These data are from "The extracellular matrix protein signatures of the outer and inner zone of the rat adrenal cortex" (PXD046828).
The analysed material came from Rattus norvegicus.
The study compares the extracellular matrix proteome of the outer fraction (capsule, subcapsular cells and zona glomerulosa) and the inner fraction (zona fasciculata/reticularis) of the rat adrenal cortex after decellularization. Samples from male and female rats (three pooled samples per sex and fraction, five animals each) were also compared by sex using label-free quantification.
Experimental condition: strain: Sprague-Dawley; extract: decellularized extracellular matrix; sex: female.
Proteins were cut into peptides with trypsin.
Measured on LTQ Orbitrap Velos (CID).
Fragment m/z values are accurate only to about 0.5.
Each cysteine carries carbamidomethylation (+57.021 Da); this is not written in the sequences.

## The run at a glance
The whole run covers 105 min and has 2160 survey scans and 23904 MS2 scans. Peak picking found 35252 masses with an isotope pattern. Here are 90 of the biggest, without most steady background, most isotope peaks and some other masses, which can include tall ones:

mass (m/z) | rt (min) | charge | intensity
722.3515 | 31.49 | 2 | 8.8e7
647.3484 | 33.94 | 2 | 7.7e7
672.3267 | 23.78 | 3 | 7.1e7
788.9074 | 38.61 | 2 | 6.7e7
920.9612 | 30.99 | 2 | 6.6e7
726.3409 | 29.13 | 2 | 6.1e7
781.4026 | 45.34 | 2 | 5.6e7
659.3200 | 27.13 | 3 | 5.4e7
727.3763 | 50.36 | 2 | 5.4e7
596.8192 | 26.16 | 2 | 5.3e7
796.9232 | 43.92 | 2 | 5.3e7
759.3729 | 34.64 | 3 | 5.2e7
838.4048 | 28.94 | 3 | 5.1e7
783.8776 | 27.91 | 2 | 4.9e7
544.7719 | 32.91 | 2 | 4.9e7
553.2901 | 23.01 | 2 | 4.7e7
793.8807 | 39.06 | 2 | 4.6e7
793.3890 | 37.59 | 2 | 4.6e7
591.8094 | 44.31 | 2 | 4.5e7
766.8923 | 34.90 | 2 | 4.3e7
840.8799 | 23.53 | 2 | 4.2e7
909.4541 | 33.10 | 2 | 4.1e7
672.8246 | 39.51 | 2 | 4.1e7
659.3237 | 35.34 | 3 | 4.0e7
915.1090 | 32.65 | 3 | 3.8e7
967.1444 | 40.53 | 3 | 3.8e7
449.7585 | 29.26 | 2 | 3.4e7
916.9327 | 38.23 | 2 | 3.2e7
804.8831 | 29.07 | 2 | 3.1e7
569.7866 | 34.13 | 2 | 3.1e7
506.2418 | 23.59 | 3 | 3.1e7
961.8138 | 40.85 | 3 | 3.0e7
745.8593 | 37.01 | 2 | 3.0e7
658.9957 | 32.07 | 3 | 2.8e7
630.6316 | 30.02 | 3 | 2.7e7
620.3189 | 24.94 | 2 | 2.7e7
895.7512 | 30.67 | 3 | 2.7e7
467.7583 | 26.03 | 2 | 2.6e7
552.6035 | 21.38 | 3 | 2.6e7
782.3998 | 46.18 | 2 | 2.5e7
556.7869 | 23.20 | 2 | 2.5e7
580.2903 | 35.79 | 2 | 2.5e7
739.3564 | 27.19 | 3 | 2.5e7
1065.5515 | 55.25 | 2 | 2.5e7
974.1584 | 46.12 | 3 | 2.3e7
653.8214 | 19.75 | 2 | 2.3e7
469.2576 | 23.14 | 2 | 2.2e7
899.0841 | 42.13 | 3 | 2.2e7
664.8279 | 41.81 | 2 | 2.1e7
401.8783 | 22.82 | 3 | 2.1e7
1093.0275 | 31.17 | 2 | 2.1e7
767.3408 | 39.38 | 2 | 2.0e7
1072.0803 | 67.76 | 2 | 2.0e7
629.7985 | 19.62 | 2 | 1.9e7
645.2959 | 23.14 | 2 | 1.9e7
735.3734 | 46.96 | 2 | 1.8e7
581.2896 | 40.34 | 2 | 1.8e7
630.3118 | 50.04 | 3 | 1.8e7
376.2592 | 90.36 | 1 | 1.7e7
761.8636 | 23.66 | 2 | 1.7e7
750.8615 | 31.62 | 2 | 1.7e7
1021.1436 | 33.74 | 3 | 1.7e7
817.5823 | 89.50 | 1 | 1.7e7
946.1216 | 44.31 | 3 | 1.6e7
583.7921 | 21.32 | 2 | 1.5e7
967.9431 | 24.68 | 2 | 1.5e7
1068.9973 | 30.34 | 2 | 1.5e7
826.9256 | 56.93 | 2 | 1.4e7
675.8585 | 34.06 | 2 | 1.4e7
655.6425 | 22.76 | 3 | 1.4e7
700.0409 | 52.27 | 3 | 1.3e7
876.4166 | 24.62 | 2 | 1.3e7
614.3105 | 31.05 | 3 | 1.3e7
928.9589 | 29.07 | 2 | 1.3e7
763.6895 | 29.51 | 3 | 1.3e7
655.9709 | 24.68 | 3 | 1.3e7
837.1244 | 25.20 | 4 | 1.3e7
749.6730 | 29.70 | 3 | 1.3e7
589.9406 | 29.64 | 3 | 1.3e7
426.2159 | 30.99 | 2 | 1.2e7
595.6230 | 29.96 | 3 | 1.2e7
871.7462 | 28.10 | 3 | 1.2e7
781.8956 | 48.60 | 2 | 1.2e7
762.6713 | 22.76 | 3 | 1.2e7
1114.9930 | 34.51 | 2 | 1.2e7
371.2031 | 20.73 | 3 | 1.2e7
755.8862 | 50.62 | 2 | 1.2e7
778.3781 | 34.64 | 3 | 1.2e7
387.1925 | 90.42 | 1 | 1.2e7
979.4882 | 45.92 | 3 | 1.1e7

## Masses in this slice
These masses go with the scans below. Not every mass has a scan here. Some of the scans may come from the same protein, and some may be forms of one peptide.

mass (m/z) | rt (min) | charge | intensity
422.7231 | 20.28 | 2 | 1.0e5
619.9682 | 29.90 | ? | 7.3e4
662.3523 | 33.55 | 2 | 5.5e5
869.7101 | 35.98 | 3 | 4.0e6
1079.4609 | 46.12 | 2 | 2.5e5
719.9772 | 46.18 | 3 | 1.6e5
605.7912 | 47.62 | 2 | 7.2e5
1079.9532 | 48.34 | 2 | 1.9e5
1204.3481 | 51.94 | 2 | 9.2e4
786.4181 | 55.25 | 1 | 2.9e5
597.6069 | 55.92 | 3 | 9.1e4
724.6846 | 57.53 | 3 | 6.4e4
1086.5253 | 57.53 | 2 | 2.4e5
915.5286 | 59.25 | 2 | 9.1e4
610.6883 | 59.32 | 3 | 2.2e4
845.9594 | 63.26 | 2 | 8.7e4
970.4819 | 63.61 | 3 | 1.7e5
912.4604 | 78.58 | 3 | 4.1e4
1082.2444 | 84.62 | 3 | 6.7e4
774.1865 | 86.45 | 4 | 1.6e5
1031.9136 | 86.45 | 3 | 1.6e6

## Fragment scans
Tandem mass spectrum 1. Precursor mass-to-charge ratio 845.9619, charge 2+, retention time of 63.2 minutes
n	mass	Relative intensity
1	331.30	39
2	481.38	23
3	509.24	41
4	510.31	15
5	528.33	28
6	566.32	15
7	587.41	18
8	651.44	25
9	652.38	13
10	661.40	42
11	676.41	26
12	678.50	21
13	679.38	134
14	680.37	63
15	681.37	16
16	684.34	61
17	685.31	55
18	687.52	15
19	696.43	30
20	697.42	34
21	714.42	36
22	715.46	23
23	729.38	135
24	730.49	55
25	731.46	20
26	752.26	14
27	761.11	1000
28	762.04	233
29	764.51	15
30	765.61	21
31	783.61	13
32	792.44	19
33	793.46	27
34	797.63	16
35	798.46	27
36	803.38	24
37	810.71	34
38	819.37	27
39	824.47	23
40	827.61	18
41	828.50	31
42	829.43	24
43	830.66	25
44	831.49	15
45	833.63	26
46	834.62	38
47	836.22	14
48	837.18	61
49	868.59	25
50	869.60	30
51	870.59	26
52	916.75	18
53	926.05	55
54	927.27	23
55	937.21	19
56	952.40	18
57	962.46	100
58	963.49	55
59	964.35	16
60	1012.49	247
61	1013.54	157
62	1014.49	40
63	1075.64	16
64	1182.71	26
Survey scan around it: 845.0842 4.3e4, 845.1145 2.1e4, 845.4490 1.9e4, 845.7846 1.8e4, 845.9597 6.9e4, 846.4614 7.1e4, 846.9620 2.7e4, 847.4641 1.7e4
ID: GLP[Oxidation]GPAGLP[Oxidation]GIP[Oxidation]GIDGVR
Reliability: 0.30
Not ruled out: GLPGP[Oxidation]AGLP[Oxidation]GIP[Oxidation]GIDGVR (confidence 0.05); something unlisted (confidence 0.65)
The doubt is over which residue is modified.
Fragment assignments (top candidate):
y3	331.30
b6	509.24
b6 iso1	510.31
a8	651.44
b8-H2O	661.40
b8	679.38
b8 iso1	680.37
y7	729.38
y7 iso1	730.49
y16(2+)	761.11
b9	792.44
y8-H2O	824.47
b11	962.46
b11 iso1	963.49
y10	1012.49
y10 iso1	1013.54
y12	1182.71

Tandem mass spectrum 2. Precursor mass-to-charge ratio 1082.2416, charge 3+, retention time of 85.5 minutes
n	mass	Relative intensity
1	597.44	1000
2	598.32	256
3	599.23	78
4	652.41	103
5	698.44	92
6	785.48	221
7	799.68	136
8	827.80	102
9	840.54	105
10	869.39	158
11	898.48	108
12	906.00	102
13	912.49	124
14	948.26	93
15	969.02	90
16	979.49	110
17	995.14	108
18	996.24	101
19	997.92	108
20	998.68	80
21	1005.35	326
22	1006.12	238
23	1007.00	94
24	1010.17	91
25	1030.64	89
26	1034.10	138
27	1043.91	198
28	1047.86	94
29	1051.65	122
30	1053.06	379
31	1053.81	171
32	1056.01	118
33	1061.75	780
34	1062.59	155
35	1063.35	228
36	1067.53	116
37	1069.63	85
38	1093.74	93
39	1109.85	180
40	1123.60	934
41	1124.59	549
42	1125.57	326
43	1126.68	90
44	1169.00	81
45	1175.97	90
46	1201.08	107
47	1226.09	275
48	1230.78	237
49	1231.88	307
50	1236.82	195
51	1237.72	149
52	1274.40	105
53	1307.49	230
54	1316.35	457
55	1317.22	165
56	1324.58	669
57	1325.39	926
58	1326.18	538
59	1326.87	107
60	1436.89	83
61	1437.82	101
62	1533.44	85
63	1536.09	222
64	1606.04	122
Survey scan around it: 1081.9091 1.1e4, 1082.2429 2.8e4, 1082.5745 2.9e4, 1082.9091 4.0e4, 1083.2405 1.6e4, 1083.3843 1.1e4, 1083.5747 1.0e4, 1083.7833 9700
ID: CAATNAAGTTQSHVLLLVQ[Deamidated]ALPQISTPPEVR
Reliability: 0.65
Not ruled out: CAATN[Deamidated]AAGTTQSHVLLLVQALPQISTPPEVR (confidence 0.10); CAATNAAGTTQ[Deamidated]SHVLLLVQALPQISTPPEVR (confidence 0.05); something unlisted (confidence 0.20)
The doubt is over which residue is modified.
Fragment assignments (top candidate):
y5	597.44
y5 iso1	598.32
y6	698.44
y7	785.48
y8	898.48
y27(3+)	948.26
b20(2+) or y29(3+)	1005.35
b21(2+)	1061.75
y10	1123.60
y10 iso1	1124.59
b24(2+)	1230.78
y11	1236.82
y11 iso1	1237.72
b25(2+)	1274.40
b26(2+)	1324.58
y13	1436.89
b30(2+) or y14	1536.09

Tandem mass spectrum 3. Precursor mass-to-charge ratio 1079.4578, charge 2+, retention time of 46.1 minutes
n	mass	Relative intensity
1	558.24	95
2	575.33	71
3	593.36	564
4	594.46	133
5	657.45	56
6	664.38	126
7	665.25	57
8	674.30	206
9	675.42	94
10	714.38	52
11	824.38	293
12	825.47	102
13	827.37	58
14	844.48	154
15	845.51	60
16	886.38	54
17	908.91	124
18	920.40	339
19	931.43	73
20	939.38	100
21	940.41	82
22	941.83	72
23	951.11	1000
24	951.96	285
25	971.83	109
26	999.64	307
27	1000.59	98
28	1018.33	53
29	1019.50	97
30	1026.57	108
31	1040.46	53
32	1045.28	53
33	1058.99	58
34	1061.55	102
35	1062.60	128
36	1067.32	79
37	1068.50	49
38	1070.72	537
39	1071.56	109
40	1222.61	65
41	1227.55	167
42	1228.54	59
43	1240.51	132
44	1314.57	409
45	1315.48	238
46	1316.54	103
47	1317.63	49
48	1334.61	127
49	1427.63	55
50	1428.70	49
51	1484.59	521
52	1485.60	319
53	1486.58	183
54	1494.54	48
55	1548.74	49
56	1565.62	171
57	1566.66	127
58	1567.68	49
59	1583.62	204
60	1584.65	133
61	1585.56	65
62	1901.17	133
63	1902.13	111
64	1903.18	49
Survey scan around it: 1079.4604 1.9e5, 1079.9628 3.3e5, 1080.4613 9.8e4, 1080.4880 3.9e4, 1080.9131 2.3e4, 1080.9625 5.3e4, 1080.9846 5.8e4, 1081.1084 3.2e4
ID: CPPGYVGLSCQDCAPGYTR
Reliability: 0.99
Fragment assignments:
b5-NH3	558.24
y5	593.36
y5 iso1	594.46
y6	664.38
y6 iso1	665.25
b6	674.30
b6 iso1	675.42
y7	824.38
y7 iso1	825.47
b8-NH3	827.37
b8	844.48
b8 iso1	845.51
b9	931.43
y8	939.38
y17(2+)	951.11
y18(2+)	999.64
p-H2O(2+)	1070.72
y10	1227.55
y10 iso1	1228.54
y11	1314.57
y11 iso1	1315.48
b12	1334.61
y12	1427.63
y12 iso1	1428.70
y13	1484.59
y13 iso1	1485.60
b13	1494.54
b14-NH3	1548.74
b14	1565.62
y14	1583.62
y14 iso1	1584.65

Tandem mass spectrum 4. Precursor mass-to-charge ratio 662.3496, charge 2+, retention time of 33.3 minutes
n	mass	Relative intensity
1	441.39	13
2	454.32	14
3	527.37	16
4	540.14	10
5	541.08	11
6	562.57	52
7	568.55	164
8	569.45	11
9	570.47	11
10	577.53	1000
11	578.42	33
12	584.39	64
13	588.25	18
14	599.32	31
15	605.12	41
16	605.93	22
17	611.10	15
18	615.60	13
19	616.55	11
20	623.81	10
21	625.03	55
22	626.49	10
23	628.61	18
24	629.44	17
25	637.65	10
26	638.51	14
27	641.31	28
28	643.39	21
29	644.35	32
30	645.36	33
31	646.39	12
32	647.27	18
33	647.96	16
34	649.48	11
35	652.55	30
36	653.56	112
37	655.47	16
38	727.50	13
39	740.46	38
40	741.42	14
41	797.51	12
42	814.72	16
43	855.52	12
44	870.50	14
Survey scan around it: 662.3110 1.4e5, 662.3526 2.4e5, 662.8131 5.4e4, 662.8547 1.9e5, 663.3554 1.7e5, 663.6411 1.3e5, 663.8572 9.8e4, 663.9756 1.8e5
ID: SGPRGERGPTGPR
Reliability: 0.90
Fragment assignments:
p-H2O(2+)	653.56

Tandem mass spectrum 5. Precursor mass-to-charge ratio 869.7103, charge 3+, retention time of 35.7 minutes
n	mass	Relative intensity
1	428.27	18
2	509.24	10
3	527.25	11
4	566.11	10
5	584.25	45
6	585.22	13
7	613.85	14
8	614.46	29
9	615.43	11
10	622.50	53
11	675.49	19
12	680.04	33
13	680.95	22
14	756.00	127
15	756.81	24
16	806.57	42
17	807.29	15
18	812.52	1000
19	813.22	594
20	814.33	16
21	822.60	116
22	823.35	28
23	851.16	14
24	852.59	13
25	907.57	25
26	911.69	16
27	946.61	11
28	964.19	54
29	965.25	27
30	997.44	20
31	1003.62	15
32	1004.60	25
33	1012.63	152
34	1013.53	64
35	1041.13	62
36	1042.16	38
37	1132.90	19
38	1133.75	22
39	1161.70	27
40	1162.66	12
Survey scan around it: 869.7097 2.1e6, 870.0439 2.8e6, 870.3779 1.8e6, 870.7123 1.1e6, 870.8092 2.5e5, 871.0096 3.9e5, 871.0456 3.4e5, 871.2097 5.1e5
ID: GDP[Oxidation]GPSGPP[Oxidation]GLP[Oxidation]GDDGERGDDGEVGPR
Reliability: 0.35
Not ruled out: something unlisted (confidence 0.65)
Fragment assignments:
b7	584.25
b7 iso1	585.22
y6	614.46
y6 iso1	615.43
y13(2+)	680.04
y23(3+)	756.00
y25(3+)	812.52
y16-H2O(2+)	813.22
y16(2+)	822.60
y18(2+)	907.57
y20(2+)	1012.63
y21(2+)	1041.13
y24(2+)	1161.70

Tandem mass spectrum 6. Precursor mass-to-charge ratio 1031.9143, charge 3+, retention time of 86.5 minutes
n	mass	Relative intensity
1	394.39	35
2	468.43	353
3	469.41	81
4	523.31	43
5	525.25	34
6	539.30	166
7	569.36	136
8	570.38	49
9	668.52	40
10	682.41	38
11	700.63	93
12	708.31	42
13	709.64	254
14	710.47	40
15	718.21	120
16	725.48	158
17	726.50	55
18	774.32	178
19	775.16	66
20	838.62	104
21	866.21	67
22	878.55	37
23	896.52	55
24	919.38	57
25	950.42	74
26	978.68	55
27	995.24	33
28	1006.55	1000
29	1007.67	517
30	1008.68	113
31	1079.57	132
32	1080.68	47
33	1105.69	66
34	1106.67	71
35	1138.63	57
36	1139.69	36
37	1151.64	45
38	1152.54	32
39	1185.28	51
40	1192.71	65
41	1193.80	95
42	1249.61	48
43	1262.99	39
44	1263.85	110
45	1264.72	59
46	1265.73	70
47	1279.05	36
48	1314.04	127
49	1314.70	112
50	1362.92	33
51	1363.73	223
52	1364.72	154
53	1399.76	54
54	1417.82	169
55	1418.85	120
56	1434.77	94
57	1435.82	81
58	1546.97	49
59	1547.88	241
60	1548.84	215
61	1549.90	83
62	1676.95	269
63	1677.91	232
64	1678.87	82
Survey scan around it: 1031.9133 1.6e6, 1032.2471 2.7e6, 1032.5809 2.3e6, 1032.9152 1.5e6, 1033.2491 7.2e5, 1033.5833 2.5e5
ID: VEGGPVPLESSVLVAIEPAGSVPALGVTPPVR
Reliability: 0.99
Fragment assignments:
y4	468.43
y4 iso1	469.41
b6	539.30
y5	569.36
y5 iso1	570.38
y6	668.52
y15(2+)	709.64
b15(2+)	718.21
y7	725.48
y7 iso1	726.50
b16(2+) or y16(2+)	774.32
y8	838.62
y18(2+)	866.21
b21(2+)	995.24
y10	1006.55
y10 iso1	1007.67
y11	1105.69
b12	1151.64
b12 iso1	1152.54
b25(2+)	1185.28
y12	1192.71
y13	1249.61
b13	1264.72
b28(2+)	1314.04
b14	1363.73
b14 iso1	1364.72
y15-H2O	1399.76
y15	1417.82
y15 iso1	1418.85
b15	1434.77
b15 iso1	1435.82
y16	1546.97
b16	1547.88
b16 iso1	1548.84
b17	1676.95
b17 iso1	1677.91

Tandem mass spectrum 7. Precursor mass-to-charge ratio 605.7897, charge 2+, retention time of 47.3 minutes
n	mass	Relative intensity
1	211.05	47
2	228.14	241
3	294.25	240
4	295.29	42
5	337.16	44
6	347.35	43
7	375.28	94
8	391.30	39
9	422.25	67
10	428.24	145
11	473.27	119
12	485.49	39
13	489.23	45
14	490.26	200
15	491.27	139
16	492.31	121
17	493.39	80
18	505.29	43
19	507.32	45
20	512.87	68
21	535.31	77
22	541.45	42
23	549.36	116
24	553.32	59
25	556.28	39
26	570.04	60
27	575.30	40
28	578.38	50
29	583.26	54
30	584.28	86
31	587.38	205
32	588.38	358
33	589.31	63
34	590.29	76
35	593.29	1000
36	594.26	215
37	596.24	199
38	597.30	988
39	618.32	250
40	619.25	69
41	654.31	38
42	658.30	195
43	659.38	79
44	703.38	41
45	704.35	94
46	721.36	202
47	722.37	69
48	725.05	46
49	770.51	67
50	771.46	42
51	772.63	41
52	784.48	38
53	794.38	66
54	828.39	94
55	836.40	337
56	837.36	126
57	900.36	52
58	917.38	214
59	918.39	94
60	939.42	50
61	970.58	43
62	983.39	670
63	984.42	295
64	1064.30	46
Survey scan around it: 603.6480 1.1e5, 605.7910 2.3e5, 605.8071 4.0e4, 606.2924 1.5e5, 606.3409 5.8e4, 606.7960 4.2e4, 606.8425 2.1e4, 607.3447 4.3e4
ID: LNFDQPSDFK
Reliability: 0.99
Fragment assignments:
b2-NH3	211.05
b2	228.14
y2	294.25
a3	347.35
b3	375.28
y3-H2O	391.30
b4-NH3	473.27
b4	490.26
y9(2+)	549.36
y5-H2O	575.30
a5	590.29
y5	593.29
y5 iso1	594.26
b5	618.32
b5 iso1	619.25
y6-H2O	703.38
y6-NH3	704.35
y6	721.36
y6 iso1	722.37
b7-H2O	784.48
y7	836.40
y7 iso1	837.36
b8-NH3	900.36
b8	917.38
b8 iso1	918.39
y8	983.39
y8 iso1	984.42

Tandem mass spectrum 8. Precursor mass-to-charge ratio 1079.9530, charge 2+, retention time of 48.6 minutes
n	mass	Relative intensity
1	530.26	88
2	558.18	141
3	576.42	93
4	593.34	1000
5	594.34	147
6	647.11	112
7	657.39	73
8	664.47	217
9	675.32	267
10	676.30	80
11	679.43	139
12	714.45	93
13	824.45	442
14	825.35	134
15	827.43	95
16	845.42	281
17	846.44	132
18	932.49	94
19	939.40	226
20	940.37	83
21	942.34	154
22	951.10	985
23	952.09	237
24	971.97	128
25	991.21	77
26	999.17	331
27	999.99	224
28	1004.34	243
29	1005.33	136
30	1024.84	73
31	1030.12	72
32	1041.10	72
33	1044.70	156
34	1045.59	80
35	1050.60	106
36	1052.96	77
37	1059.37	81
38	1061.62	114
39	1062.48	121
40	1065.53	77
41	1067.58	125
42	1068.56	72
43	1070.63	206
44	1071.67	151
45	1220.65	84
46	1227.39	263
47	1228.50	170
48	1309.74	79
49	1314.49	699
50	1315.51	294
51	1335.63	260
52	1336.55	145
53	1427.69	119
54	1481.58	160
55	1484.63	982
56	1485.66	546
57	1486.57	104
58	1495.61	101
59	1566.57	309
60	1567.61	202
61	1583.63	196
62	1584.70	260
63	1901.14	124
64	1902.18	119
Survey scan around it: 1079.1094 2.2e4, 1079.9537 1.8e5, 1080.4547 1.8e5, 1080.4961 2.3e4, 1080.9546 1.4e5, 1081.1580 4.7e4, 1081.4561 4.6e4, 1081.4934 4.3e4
ID: no peptide assigned

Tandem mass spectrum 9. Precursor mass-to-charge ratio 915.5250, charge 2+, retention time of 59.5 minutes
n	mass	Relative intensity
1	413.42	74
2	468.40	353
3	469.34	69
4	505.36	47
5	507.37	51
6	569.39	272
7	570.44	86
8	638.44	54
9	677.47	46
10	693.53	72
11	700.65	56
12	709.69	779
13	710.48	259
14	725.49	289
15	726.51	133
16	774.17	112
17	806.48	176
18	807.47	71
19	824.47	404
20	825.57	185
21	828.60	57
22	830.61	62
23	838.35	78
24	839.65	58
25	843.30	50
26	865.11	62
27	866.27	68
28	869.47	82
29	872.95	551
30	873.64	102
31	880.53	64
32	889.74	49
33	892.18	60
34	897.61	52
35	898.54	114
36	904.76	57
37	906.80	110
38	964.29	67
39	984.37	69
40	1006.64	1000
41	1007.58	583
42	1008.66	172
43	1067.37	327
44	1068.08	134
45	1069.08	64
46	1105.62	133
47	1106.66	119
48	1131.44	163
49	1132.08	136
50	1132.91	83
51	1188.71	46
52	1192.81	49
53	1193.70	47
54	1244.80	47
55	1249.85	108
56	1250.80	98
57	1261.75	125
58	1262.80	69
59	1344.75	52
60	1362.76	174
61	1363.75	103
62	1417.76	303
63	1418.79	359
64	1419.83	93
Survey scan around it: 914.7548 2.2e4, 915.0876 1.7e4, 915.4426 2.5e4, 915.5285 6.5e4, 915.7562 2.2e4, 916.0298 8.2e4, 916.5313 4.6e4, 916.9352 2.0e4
Relative to scan 6, this peptide measures about 1263.69 Da lighter. Shared peaks include scan 6's y4, y5, y10, y12, y13, y15, y15(2+) and y18(2+). Shifted by that mass: scan 6's b17 to 413.42 (b4 here).
ID: VAIEPAGSVPALGVTPPVR
Reliability: 0.99
Fragment assignments:
b4	413.42
y4	468.40
y4 iso1	469.34
y5	569.39
y5 iso1	570.44
b7	638.44
y15(2+)	709.69
y7 or b8	725.49
y16(2+)	774.17
b9-H2O	806.48
b9	824.47
b9 iso1	825.57
y17(2+)	830.61
y18(2+)	866.27
p-H2O(2+)	906.80
y10	1006.64
y10 iso1	1007.58
b12 or y11	1105.62
y12	1192.81
y13	1249.85
y13 iso1	1250.80
b14	1261.75
b14 iso1	1262.80
b15-H2O	1344.75
b15	1362.76
b15 iso1	1363.75
y15	1417.76

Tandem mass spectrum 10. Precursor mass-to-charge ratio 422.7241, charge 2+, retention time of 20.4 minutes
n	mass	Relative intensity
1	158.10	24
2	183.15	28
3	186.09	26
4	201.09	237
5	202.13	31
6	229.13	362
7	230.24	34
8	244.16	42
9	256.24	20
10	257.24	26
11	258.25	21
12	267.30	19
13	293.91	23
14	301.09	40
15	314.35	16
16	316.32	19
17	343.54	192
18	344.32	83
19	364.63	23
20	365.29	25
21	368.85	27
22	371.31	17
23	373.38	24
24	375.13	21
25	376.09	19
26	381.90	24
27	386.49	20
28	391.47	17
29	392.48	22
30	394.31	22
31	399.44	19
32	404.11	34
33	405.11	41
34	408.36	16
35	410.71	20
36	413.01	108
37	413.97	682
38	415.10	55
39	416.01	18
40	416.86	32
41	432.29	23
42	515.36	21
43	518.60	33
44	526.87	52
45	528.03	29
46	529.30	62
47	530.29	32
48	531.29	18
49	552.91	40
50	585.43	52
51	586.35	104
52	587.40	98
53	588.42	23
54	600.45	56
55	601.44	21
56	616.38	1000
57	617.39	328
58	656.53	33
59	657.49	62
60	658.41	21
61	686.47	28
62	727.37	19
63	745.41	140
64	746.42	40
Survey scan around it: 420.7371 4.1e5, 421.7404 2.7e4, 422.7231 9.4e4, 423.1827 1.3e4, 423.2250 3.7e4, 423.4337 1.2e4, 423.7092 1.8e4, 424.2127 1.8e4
ID: VESDLGPK
Reliability: 0.99
Fragment assignments:
a2	201.09
b2	229.13
y2	244.16
y3	301.09
p-H2O(2+)	413.97
y5	529.30
y6	616.38
y6 iso1	617.39
y7	745.41
y7 iso1	746.42

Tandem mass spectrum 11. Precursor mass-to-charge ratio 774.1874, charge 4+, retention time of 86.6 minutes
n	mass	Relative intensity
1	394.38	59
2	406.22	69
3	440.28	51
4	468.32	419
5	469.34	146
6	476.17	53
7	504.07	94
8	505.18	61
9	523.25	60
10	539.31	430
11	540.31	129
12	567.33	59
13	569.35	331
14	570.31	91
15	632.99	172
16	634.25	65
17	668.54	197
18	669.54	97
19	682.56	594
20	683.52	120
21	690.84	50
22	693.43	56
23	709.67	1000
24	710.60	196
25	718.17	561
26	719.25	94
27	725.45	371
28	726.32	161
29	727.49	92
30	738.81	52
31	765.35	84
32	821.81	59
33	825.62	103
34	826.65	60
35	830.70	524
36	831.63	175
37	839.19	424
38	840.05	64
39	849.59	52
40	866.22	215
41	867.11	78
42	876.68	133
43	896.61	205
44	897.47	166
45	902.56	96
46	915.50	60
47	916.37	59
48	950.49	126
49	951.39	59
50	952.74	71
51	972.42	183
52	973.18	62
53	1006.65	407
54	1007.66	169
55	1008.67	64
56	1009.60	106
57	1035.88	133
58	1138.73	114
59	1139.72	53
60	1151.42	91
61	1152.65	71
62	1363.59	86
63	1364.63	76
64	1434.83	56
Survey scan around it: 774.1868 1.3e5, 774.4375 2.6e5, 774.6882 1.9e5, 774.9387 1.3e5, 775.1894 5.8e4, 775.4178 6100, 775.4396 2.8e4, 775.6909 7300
The same neutral mass as scan 6, in a different charge state and at about the same time. Shared peaks include scan 6's b15(2+), y4, y5, y6, y7, y10, y15(2+) and y18(2+).
ID: VEGGPVPLESSVLVAIEPAGSVPALGVTPPVR
Reliability: 0.90
Fragment assignments:
b5	440.28
y4	468.32
y4 iso1	469.34
y10(2+)	504.07
b6	539.31
b6 iso1	540.31
y5	569.35
y5 iso1	570.31
b13(2+)	632.99
y6	668.54
y6 iso1	669.54
b14(2+)	682.56
y15(2+)	709.67
b15(2+)	718.17
y7	725.45
y7 iso1	726.32
y17(2+)	830.70
b17(2+)	839.19
y18(2+)	866.22
y19(2+)	915.50
y20(2+)	972.42
y10	1006.65
y10 iso1	1007.66
b22-H2O(2+)	1035.88
b15	1434.83

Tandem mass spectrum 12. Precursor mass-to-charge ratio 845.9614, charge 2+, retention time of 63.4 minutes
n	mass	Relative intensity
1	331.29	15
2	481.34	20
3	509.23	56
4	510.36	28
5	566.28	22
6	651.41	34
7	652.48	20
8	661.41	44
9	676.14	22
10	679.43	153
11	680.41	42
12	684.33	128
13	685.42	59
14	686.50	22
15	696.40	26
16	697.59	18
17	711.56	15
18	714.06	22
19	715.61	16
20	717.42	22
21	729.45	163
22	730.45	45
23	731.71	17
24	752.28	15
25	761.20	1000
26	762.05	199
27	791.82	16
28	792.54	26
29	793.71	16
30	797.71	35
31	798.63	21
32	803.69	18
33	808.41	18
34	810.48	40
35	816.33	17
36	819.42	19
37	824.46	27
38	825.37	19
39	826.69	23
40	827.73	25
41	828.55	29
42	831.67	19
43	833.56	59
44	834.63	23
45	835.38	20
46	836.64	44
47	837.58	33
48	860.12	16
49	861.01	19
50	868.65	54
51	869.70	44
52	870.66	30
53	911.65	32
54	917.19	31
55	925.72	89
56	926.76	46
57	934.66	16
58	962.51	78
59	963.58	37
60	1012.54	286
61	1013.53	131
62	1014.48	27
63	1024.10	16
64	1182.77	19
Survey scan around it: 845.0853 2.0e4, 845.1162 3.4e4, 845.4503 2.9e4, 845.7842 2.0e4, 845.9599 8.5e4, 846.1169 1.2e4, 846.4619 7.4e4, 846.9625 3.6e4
ID: GLP[Oxidation]GPAGLP[Oxidation]GIP[Oxidation]GIDGVR
Reliability: 0.35
Not ruled out: something unlisted (confidence 0.65)
Fragment assignments:
b6	509.23
b7	566.28
a8	651.41
b8-H2O	661.41
b8	679.43
b8 iso1	680.41
y7	729.45
y7 iso1	730.45
y16(2+)	761.20
b9	792.54
b9 iso1	793.71
y8-H2O	824.46
b11	962.51
b11 iso1	963.58
y10	1012.54
y10 iso1	1013.53

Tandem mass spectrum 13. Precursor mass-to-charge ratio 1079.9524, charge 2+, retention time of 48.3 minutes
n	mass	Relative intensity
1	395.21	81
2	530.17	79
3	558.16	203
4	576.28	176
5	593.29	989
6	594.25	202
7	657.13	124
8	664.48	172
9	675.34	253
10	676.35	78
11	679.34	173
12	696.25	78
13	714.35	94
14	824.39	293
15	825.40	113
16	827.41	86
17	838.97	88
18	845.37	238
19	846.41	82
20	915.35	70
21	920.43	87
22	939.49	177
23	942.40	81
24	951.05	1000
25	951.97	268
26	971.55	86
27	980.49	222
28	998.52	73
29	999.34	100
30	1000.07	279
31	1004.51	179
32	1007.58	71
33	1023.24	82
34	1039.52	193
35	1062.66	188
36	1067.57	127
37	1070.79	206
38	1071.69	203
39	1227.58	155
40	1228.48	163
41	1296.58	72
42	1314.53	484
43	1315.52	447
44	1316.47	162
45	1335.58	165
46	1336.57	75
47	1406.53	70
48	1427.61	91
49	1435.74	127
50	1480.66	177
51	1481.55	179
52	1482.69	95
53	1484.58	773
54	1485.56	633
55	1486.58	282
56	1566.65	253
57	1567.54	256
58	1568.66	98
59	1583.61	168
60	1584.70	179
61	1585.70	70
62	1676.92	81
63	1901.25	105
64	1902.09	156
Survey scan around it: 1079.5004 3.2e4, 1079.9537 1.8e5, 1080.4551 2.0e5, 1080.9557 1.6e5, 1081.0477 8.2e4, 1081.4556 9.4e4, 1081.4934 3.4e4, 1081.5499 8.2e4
ID: no reliable match

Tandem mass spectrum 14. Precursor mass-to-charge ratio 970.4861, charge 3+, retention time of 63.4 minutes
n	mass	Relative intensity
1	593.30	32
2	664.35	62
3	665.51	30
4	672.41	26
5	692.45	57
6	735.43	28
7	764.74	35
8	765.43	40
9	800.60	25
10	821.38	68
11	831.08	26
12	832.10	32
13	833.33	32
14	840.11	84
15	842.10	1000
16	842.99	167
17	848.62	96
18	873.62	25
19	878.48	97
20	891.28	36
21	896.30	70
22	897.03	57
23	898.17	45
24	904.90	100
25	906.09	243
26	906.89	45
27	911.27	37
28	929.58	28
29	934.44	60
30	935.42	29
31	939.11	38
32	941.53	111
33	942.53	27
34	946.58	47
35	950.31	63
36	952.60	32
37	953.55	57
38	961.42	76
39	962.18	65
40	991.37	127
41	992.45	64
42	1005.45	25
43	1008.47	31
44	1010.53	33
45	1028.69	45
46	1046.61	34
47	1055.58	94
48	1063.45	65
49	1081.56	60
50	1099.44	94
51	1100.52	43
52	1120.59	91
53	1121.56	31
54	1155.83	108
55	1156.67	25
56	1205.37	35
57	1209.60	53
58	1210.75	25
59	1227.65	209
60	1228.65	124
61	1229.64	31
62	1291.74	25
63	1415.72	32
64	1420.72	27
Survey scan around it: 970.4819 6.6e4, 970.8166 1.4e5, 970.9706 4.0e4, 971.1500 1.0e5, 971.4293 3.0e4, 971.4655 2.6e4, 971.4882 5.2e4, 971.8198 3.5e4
ID: AASISAVSLEVAQPGPSGGPQALEVEECR
Reliability: 0.99
Fragment assignments:
y4	593.30
y5	692.45
b9	800.60
y6	821.38
y16(2+)	842.10
y17(2+)	906.09
b10	929.58
y7	934.44
y7 iso1	935.42
y18(2+)	941.53
y19(2+)	991.37
y8	1005.45
b11-H2O	1010.53
b11	1028.69
y20(2+)	1055.58
b12-H2O	1081.56
b12	1099.44
b12 iso1	1100.52
y22(2+)	1155.83
b13-H2O	1209.60
b13-H2O iso1	1210.75
b13	1227.65
b13 iso1	1228.65

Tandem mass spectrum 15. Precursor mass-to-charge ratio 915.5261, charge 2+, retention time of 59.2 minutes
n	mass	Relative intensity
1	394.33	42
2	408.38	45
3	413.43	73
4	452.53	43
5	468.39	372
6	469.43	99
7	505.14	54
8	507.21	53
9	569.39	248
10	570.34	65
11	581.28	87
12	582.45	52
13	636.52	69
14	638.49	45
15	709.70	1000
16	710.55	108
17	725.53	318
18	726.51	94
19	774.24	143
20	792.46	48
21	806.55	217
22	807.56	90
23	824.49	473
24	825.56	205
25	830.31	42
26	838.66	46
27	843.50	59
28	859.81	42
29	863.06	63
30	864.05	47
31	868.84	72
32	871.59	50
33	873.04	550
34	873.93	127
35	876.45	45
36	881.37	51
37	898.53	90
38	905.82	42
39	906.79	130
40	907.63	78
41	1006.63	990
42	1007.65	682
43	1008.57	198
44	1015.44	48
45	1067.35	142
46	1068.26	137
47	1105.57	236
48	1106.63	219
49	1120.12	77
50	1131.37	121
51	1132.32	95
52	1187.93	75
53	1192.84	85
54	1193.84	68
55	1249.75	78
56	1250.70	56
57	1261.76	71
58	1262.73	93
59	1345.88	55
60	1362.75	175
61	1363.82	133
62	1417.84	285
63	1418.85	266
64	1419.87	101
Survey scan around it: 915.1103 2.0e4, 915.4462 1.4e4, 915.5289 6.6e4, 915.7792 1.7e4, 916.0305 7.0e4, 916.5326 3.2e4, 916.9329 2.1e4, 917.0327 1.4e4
The same precursor as scan 9 and at about the same time. Recurring here: that scan's y4, y5, y10, y12, y13, y15, y15(2+) and y16(2+).
ID: VAIEPAGSVPALGVTPPVR
Reliability: 0.99
Fragment assignments:
b4	413.43
y4	468.39
y4 iso1	469.43
y5	569.39
y5 iso1	570.34
b6	581.28
b7	638.49
y15(2+)	709.70
y7 or b8	725.53
y16(2+)	774.24
b9-H2O	806.55
b9-H2O iso1	807.56
b9	824.49
b9 iso1	825.56
y8	838.66
p-H2O(2+)	906.79
y10	1006.63
y10 iso1	1007.65
b12 or y11	1105.57
y12	1192.84
y12 iso1	1193.84
y13	1249.75
y13 iso1	1250.70
b14	1261.76
b15	1362.75
b15 iso1	1363.82
y15	1417.84
y15 iso1	1418.85

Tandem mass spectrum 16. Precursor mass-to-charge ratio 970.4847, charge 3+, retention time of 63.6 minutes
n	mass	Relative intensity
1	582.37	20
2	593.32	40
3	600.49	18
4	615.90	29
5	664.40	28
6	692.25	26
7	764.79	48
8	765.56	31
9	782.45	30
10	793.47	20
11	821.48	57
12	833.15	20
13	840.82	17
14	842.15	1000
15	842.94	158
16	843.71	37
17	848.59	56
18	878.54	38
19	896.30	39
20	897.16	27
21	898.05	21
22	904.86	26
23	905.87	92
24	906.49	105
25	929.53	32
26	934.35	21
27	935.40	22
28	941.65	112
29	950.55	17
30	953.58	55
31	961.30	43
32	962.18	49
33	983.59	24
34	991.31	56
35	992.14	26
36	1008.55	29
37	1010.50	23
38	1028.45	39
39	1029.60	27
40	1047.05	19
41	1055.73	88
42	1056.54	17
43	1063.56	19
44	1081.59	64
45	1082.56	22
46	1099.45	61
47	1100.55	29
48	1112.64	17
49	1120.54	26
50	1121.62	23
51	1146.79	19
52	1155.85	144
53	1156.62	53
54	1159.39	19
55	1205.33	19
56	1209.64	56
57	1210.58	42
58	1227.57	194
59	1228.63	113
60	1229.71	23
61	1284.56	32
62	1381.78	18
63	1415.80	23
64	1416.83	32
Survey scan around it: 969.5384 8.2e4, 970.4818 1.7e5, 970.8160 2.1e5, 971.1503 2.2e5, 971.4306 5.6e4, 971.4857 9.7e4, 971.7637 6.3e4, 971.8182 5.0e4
The same precursor as scan 14 and at about the same time. The peaks in common include that scan's y4, y5, y7, y16(2+), y17(2+), y18(2+), y20(2+) and y22(2+).
ID: AASISAVSLEVAQPGPSGGPQALEVEECR
Reliability: 0.99
Fragment assignments:
y4	593.32
y5	692.25
y14(2+)	764.79
b9-H2O	782.45
y16(2+)	842.15
y17(2+)	905.87
b10	929.53
y7	934.35
y18(2+)	941.65
b11-H2O	1010.50
b11	1028.45
b11 iso1	1029.60
y20(2+)	1055.73
b12-H2O	1081.59
b12-H2O iso1	1082.56
b12	1099.45
y22(2+)	1155.85
b13-H2O	1209.64
b13	1227.57
b13 iso1	1228.63

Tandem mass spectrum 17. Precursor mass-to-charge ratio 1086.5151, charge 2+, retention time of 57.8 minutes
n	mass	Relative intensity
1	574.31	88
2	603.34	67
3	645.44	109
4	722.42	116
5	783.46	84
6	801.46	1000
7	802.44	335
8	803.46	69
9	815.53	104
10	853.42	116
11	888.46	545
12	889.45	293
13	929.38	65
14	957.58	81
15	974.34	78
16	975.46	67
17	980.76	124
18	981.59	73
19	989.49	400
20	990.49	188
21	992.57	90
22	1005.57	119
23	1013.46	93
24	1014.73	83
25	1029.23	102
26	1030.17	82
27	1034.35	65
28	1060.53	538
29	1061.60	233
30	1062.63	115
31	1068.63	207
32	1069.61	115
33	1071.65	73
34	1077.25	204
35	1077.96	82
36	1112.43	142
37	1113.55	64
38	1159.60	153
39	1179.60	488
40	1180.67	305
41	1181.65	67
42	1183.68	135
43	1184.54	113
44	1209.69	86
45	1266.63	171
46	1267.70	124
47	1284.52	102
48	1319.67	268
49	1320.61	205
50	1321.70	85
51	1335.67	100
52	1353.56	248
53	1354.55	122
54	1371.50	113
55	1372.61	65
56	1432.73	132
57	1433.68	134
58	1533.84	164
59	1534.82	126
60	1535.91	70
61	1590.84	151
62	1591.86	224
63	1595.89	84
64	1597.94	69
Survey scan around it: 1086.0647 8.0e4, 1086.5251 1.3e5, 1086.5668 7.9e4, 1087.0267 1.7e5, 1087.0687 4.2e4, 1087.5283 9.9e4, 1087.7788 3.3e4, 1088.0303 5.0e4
ID: VADSGFYLCVATSPTGTAQAR
Reliability: 0.90
Fragment assignments:
y6	603.34
b7-H2O	722.42
y8-H2O	783.46
y8	801.46
y8 iso1	802.44
b8	853.42
y9	888.46
y9 iso1	889.45
y10	989.49
y10 iso1	990.49
b9	1013.46
y11	1060.53
y11 iso1	1061.60
b10	1112.43
b10 iso1	1113.55
y12	1159.60
b11	1183.68
b11 iso1	1184.54
b12-H2O	1266.63
b12-H2O iso1	1267.70
b12	1284.52
y13	1319.67
y13 iso1	1320.61
b13-H2O	1353.56
b13-H2O iso1	1354.55
b13	1371.50
b13 iso1	1372.61
y14	1432.73
y14 iso1	1433.68
y15	1595.89

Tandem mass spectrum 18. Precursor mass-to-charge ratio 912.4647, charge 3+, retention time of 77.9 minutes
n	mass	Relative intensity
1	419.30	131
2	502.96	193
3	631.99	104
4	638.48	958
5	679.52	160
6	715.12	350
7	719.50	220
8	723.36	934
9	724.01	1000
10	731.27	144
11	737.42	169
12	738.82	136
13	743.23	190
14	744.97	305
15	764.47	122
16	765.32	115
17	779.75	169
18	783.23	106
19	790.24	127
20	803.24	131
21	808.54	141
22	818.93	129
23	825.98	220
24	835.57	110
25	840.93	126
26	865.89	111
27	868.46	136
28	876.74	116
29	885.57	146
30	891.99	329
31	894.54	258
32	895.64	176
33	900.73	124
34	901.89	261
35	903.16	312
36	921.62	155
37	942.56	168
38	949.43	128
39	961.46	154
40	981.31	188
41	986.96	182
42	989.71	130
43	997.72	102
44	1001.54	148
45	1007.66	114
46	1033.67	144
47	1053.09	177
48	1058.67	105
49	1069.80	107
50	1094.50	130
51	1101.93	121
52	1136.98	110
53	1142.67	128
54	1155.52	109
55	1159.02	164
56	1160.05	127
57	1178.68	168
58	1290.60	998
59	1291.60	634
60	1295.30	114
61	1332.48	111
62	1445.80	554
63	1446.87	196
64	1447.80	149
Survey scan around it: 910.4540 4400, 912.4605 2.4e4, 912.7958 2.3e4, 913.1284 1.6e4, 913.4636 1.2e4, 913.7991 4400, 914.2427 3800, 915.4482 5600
ID: GPP[Oxidation]GRP[Oxidation]GLP[Oxidation]GADGLP[Oxidation]GPPGTMLM[Oxidation]LPFR
Reliability: 0.35
Not ruled out: something unlisted (confidence 0.65)
Fragment assignments:
y3	419.30
y11(2+)	638.48
y5	679.52
y13(2+)	723.36
b16(2+)	731.27
b8	764.47
b17(2+) or y14(2+)	779.75
y15(2+)	808.54
y16(2+)	865.89
y17(2+)	901.89
y19(2+)	986.96
b24(2+)	1159.02
y10	1178.68
b14	1290.60
b14 iso1	1291.60
y13	1445.80
y13 iso1	1446.87

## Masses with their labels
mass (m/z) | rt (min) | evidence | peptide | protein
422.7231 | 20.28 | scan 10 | VESDLGPK | Hspg2
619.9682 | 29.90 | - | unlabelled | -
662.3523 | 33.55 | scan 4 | SGPRGERGPTGPR | a variant or close relative of Col5a1
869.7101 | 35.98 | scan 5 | GDP[Oxidation]GPSGPP[Oxidation]GLP[Oxidation]GDDGERGDDGEVGPR (only a guess) | Col5a1, if the peptide is right
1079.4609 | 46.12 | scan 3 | CPPGYVGLSCQDCAPGYTR | Hspg2
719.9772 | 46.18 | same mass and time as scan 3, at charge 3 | CPPGYVGLSCQDCAPGYTR | Hspg2
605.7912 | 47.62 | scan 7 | LNFDQPSDFK | Hspg2
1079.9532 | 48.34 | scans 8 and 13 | unlabelled | -
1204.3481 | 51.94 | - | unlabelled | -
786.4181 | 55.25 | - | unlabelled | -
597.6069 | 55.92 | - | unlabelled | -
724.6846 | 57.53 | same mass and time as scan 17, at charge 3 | VADSGFYLCVATSPTGTAQAR | Hspg2
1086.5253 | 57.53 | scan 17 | VADSGFYLCVATSPTGTAQAR | Hspg2
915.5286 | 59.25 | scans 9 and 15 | VAIEPAGSVPALGVTPPVR | Hspg2
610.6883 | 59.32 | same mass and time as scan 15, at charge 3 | VAIEPAGSVPALGVTPPVR | Hspg2
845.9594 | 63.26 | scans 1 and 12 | GLP[Oxidation]GPAGLP[Oxidation]GIP[Oxidation]GIDGVR (only a guess) | a variant or close relative of Col5a1, if the peptide is right
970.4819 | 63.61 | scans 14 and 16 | AASISAVSLEVAQPGPSGGPQALEVEECR | Hspg2
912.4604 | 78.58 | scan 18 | GPP[Oxidation]GRP[Oxidation]GLP[Oxidation]GADGLP[Oxidation]GPPGTMLM[Oxidation]LPFR (only a guess) | Col5a1 (or a close relative), if the peptide is right
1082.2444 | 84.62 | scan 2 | CAATNAAGTTQSHVLLLVQ[Deamidated]ALPQISTPPEVR (uncertain) | Hspg2, if the peptide is right
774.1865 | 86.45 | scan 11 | VEGGPVPLESSVLVAIEPAGSVPALGVTPPVR | Hspg2
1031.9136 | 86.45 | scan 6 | VEGGPVPLESSVLVAIEPAGSVPALGVTPPVR | Hspg2

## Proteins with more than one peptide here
- Scans 3, 6, 7, 9, 10, 11, 14, 15, 16 and 17: 7 peptides of Basement membrane-specific heparan sulfate proteoglycan core protein (Hspg2, A0A8I6ASH2). These scans cover residues 541-550, 1502-1549, 2015-2035, 2117-2124 and 2408-2439 of its 4387 residues. Scan 2 may belong here too.